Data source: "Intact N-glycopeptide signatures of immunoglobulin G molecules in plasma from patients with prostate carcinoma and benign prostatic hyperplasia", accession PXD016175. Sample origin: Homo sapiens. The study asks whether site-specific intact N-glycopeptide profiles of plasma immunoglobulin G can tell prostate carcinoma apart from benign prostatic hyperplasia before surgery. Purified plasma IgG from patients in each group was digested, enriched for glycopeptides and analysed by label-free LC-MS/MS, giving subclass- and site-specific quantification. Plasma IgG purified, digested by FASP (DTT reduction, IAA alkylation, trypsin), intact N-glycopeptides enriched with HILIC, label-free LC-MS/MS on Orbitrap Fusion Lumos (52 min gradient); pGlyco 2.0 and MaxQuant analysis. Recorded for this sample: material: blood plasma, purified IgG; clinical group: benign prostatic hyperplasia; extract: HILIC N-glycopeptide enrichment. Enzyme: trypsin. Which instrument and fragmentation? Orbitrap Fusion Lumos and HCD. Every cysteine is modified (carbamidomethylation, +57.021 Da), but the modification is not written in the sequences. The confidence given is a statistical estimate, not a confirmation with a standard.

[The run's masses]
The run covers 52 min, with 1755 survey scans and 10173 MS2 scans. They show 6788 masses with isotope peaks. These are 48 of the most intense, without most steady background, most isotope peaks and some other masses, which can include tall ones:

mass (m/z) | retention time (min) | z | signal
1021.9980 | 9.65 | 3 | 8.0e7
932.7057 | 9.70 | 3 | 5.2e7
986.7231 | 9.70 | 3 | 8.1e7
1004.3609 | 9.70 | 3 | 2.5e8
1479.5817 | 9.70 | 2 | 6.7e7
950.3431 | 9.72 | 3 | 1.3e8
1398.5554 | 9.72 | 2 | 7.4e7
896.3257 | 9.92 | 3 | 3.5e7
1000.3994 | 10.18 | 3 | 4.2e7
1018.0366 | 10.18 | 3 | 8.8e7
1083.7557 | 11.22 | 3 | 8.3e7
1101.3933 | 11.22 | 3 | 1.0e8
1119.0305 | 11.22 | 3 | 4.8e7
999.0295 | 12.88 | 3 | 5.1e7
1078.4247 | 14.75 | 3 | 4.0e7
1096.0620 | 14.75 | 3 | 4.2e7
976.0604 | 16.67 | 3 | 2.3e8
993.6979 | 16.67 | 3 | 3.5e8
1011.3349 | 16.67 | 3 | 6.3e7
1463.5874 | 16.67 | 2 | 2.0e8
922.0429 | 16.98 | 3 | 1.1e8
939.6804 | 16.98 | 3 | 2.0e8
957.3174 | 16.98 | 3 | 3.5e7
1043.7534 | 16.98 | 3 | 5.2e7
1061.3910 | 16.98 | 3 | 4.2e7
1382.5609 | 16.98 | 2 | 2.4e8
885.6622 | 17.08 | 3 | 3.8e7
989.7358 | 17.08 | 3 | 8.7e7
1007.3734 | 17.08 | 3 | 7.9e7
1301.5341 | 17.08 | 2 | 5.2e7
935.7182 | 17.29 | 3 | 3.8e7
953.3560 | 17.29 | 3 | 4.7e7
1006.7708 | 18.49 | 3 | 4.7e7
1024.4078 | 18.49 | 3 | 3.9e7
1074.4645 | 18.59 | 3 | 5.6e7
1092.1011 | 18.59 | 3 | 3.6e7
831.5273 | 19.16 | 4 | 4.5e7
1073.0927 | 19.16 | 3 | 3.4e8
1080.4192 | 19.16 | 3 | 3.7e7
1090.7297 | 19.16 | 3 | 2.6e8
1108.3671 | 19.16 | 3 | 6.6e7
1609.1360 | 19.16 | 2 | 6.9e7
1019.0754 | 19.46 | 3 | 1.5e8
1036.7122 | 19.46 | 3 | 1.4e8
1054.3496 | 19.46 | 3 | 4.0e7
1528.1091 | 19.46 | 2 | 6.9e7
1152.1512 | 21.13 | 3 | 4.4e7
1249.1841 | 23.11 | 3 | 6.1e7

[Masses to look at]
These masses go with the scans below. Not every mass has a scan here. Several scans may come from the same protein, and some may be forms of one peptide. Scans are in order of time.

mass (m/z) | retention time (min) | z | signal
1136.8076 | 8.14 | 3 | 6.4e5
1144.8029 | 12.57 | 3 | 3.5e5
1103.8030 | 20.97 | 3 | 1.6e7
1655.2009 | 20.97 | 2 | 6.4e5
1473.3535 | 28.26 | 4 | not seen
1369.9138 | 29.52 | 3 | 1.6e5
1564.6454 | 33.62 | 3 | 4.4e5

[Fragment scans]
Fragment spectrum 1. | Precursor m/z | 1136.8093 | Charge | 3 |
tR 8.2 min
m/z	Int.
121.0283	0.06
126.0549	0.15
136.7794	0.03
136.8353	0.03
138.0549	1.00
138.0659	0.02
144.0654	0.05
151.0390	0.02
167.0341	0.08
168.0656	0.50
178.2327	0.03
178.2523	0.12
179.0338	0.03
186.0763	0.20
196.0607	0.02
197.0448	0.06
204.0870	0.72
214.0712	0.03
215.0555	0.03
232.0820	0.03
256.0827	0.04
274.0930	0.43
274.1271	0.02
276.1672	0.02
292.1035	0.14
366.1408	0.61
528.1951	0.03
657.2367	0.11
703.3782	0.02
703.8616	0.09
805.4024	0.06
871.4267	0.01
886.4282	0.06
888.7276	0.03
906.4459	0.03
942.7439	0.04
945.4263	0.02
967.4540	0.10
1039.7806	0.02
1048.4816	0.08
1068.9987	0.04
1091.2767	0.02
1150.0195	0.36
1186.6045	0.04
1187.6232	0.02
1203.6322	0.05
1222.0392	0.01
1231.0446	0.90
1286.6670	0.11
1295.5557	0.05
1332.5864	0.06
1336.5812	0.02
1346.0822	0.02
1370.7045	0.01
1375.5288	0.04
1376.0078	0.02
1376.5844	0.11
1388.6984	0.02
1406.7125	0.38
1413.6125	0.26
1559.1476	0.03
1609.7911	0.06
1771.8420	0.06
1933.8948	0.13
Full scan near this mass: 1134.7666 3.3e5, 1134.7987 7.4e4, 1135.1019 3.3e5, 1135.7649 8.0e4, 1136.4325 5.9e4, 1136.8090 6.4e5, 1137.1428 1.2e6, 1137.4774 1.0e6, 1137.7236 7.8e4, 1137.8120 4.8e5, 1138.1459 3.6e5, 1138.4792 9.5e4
Ranked matches:
* KKEDALN(+2204.77)ETR, probability 0.90
Labelled peaks: 138.0549 = HexNAc fragment, 144.0654 = HexNAc fragment, 168.0656 = HexNAc-2H2O, 186.0763 = HexNAc-H2O, 204.0870 = HexNAc, 274.0930 = NeuAc-H2O, 276.1672 = y2, 292.1035 = NeuAc, 366.1408 = HexHexNAc, 528.1951 = Hex2HexNAc, 657.2367 = HexHexNAcNeuAc, 703.3782 = y6, 703.8616 = Y1^2, 805.4024 = Y2^2, 886.4282 = Y3^2, 967.4540 = Y4^2, 1048.4816 = Y5^2, 1203.6322 = Y0, 1406.7125 = Y1, 1609.7911 = Y2, 1771.8420 = Y3, 1933.8948 = Y4

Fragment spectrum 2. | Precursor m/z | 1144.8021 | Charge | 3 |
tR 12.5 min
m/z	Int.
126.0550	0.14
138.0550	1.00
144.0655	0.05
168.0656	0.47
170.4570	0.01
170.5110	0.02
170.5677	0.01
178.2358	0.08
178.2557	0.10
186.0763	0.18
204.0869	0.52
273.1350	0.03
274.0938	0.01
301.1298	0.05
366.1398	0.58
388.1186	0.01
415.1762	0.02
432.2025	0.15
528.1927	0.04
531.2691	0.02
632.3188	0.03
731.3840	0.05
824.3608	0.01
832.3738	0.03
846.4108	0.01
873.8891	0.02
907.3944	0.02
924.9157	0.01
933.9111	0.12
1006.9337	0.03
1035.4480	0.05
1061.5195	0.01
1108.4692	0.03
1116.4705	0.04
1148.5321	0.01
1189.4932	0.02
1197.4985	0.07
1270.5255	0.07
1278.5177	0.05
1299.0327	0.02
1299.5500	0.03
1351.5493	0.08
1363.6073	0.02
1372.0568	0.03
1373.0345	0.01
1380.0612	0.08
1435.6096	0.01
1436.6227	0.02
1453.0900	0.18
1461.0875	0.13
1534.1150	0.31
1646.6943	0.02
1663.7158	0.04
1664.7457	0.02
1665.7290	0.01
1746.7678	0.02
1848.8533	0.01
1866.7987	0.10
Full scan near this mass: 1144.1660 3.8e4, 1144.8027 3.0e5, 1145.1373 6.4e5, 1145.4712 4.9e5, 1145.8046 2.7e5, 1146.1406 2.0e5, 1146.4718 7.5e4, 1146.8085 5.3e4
Ranked matches:
* HYTN(+1768.64)SSQDVTVPCR, probability 0.90
Labelled peaks: 138.0550 = HexNAc fragment, 144.0655 = HexNAc fragment, 168.0656 = HexNAc-2H2O, 186.0763 = HexNAc-H2O, 204.0869 = HexNAc, 273.1350 = a2, 301.1298 = b2, 366.1398 = HexHexNAc, 415.1762 = y3-NH3, 432.2025 = y3, 528.1927 = Hex2HexNAc, 531.2691 = y4, 632.3188 = y5, 731.3840 = y6, 832.3738 = Y0^2, 846.4108 = y7, 933.9111 = Y1^2, 1006.9337 = Y1+Fuc^2, 1035.4480 = Y2^2, 1061.5195 = y9, 1108.4692 = Y2+Fuc^2, 1116.4705 = b10-NH3, 1148.5321 = y10, 1197.4985 = Y4^2, 1278.5177 = Y5^2, 1363.6073 = y12, 1866.7987 = Y1

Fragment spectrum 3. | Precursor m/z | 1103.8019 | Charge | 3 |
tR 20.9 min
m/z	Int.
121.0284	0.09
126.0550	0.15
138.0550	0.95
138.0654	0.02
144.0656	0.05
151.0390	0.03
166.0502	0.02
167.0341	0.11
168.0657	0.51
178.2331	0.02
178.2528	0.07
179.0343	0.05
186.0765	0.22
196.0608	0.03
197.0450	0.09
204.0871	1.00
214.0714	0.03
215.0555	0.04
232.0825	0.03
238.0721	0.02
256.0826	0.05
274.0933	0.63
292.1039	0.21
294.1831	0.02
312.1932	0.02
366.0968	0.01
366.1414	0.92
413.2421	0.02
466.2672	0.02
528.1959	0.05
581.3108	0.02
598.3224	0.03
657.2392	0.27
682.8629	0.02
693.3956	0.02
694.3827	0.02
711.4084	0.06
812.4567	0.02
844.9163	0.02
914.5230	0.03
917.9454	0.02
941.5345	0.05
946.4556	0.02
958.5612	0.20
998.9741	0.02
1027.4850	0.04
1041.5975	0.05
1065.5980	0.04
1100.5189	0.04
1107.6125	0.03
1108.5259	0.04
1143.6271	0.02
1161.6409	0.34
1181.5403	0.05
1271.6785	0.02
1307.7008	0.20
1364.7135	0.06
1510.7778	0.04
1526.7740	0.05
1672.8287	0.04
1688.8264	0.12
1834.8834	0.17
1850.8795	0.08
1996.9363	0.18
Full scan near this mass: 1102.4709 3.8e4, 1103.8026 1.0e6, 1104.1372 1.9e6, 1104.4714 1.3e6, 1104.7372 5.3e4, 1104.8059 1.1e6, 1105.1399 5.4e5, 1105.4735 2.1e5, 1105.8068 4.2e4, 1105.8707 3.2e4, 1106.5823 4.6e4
Ranked matches:
* TPLTAN(+2350.83)ITK, probability 0.90
Labelled peaks: 138.0550 = HexNAc fragment, 144.0656 = HexNAc fragment, 168.0657 = HexNAc-2H2O, 186.0765 = HexNAc-H2O, 204.0871 = HexNAc, 274.0933 = NeuAc-H2O, 292.1039 = NeuAc, 294.1831 = b3-H2O, 312.1932 = b3, 366.1414 = HexHexNAc, 413.2421 = b4, 466.2672 = b5-H2O, 528.1959 = Hex2HexNAc, 598.3224 = b6, 657.2392 = HexHexNAcNeuAc, 682.8629 = Y2^2, 693.3956 = b7-H2O, 694.3827 = b7-NH3, 711.4084 = b7, 812.4567 = b8, 844.9163 = Y4^2, 958.5612 = Y0, 1161.6409 = Y1, 1307.7008 = Y1+Fuc, 1364.7135 = Y2, 1510.7778 = Y2+Fuc, 1526.7740 = Y3, 1688.8264 = Y4, 1850.8795 = Y5

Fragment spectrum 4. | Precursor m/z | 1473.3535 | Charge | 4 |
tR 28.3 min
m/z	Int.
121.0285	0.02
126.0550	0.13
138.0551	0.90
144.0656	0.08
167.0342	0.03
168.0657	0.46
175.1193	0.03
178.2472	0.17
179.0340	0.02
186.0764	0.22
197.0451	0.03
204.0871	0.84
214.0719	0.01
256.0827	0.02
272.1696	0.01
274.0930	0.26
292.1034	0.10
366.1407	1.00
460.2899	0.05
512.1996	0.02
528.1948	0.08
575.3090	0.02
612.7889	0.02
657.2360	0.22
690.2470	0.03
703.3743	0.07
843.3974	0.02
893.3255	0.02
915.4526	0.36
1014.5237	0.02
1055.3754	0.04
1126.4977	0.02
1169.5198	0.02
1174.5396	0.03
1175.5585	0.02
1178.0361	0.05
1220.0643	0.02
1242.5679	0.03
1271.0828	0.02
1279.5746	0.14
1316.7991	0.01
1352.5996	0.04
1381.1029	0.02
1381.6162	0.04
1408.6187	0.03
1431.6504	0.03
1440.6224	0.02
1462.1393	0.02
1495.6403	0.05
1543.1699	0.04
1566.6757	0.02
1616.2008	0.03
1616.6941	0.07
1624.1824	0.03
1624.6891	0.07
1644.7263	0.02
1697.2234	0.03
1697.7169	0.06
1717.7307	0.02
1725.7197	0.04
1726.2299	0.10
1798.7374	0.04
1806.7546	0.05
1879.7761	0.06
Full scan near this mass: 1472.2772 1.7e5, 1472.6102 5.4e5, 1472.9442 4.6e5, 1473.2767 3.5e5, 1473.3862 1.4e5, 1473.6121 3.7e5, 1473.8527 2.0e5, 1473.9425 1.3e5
Ranked matches:
* GLTFQQNASSM(+15.99)CVPDQDTAIR with an N-glycan of about 3535 Da, composition not settled, probability 0.90
Labelled peaks: 138.0551 = HexNAc fragment, 144.0656 = HexNAc fragment, 168.0657 = HexNAc-2H2O, 175.1193 = y1, 186.0764 = HexNAc-H2O, 204.0871 = HexNAc, 274.0930 = NeuAc-H2O, 292.1034 = NeuAc, 366.1407 = HexHexNAc, 460.2899 = y4, 512.1996 = HexHexNAcFuc, 528.1948 = Hex2HexNAc, 575.3090 = y5, 657.2360 = HexHexNAcNeuAc, 703.3743 = y6, 843.3974 = b8-NH3, 915.4526 = y8, 1014.5237 = y9, 1174.5396 = y10, 1178.0361 = Y0^2, 1279.5746 = Y1^2, 1352.5996 = Y1+Fuc^2, 1381.1029 = Y2^2, 1381.6162 = Y2^2 iso1, 1408.6187 = y12, 1431.6504 = y13-CH4SO, 1440.6224 = b13, 1462.1393 = Y3^2, 1495.6403 = y13, 1543.1699 = Y4^2, 1566.6757 = y14, 1624.1824 = Y5^2, 1624.6891 = Y5^2 iso1

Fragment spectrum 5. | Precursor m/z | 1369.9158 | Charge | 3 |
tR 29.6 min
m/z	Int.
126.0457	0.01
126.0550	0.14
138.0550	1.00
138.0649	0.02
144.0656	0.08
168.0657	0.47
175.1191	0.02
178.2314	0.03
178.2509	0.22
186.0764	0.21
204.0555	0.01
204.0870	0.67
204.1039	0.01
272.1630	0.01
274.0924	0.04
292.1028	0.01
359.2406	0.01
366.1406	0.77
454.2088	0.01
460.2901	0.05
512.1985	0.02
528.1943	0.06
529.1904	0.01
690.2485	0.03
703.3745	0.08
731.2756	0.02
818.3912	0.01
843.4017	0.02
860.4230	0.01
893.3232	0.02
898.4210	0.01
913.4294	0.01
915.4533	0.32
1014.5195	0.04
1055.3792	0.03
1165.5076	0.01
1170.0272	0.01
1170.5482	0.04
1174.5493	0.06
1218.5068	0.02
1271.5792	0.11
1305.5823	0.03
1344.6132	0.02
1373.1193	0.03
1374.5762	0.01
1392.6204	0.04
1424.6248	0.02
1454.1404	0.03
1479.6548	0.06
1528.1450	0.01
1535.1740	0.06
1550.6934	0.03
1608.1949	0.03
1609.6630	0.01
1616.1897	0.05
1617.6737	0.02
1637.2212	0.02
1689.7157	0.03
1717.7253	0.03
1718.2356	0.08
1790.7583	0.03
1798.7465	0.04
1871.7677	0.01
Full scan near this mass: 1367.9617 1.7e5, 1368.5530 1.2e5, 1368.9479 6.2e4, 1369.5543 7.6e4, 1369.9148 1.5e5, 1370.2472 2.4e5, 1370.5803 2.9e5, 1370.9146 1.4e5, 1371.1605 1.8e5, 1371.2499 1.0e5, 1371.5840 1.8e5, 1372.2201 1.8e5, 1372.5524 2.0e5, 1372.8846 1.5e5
Ranked matches:
* GLTFQQNASSMCVPDQDTAIR plus an N-glycan near 1769 Da; its composition is open, probability 0.90
Labelled peaks: 138.0550 = HexNAc fragment, 144.0656 = HexNAc fragment, 168.0657 = HexNAc-2H2O, 175.1191 = y1, 186.0764 = HexNAc-H2O, 204.0870 = HexNAc, 272.1630 = b3, 359.2406 = y3, 366.1406 = HexHexNAc, 460.2901 = y4, 512.1985 = HexHexNAcFuc, 528.1943 = Hex2HexNAc, 703.3745 = y6, 818.3912 = y7, 843.4017 = b8-NH3, 860.4230 = b8, 898.4210 = y8-NH3, 915.4533 = y8, 1014.5195 = y9, 1170.0272 = Y0^2, 1174.5493 = y10, 1271.5792 = Y1^2, 1305.5823 = y11, 1344.6132 = Y1+Fuc^2, 1373.1193 = Y2^2, 1392.6204 = y12, 1424.6248 = b13, 1454.1404 = Y3^2, 1479.6548 = y13, 1535.1740 = Y4^2, 1550.6934 = y14, 1616.1897 = Y5^2

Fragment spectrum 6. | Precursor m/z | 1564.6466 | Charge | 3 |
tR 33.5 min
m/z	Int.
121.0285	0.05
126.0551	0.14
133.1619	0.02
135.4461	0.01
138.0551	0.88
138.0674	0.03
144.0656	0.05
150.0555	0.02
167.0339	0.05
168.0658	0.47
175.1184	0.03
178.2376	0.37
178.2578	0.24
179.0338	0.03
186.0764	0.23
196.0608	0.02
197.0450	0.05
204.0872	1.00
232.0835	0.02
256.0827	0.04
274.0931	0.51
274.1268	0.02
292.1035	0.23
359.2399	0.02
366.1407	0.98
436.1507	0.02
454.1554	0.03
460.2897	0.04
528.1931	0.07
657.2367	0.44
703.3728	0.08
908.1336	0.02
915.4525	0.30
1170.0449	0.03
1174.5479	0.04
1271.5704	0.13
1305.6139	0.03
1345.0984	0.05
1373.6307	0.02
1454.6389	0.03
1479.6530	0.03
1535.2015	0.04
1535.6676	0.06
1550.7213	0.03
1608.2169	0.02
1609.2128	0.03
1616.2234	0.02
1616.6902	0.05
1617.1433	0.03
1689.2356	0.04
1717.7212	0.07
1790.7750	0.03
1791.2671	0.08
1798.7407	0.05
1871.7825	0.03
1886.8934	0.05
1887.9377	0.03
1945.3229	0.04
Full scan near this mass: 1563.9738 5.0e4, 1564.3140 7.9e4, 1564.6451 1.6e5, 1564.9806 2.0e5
Ranked matches:
* GLTFQQNASSMCVPDQDTAIR carrying about 2353 Da of N-glycan of unsettled composition, probability 0.90
Labelled peaks: 138.0551 = HexNAc fragment, 144.0656 = HexNAc fragment, 168.0658 = HexNAc-2H2O, 175.1184 = y1, 186.0764 = HexNAc-H2O, 204.0872 = HexNAc, 359.2399 = y3, 366.1407 = HexHexNAc, 460.2897 = y4, 528.1931 = Hex2HexNAc, 703.3728 = y6, 915.4525 = y8, 1170.0449 = Y0^2, 1174.5479 = y10, 1271.5704 = Y1^2, 1479.6530 = y13, 1616.2234 = Y5^2

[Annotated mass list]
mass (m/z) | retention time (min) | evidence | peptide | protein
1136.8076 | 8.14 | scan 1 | KKEDALN(+2204.77)ETR | CLU
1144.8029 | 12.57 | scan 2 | HYTN(+1768.64)SSQDVTVPCR | Immunoglobulin alpha-2 heavy chain (P0DOX2) (or a close relative)
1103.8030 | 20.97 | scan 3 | TPLTAN(+2350.83)ITK | Immunoglobulin alpha-2 heavy chain (P0DOX2) (or a close relative)
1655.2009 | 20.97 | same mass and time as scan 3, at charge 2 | TPLTAN(+2350.83)ITK | Immunoglobulin alpha-2 heavy chain (P0DOX2) (or a close relative)
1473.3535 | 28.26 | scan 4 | GLTFQQNASSM(+15.99)CVPDQDTAIR plus an N-glycan near 3535 Da; its composition is open | IGHM (or a close relative)
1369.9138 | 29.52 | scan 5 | GLTFQQNASSMCVPDQDTAIR, glycosylated (about 1769 Da of glycan, composition uncertain) | IGHM (or a close relative)
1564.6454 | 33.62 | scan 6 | GLTFQQNASSMCVPDQDTAIR, glycosylated (about 2353 Da of glycan, composition uncertain) | IGHM (or a close relative)

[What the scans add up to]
- Scans 2 and 3: 2 peptides of Immunoglobulin alpha-2 heavy chain (P0DOX2). These scans cover residues 204-217 and 315-323 of its 455 residues. Each could also come from a close relative.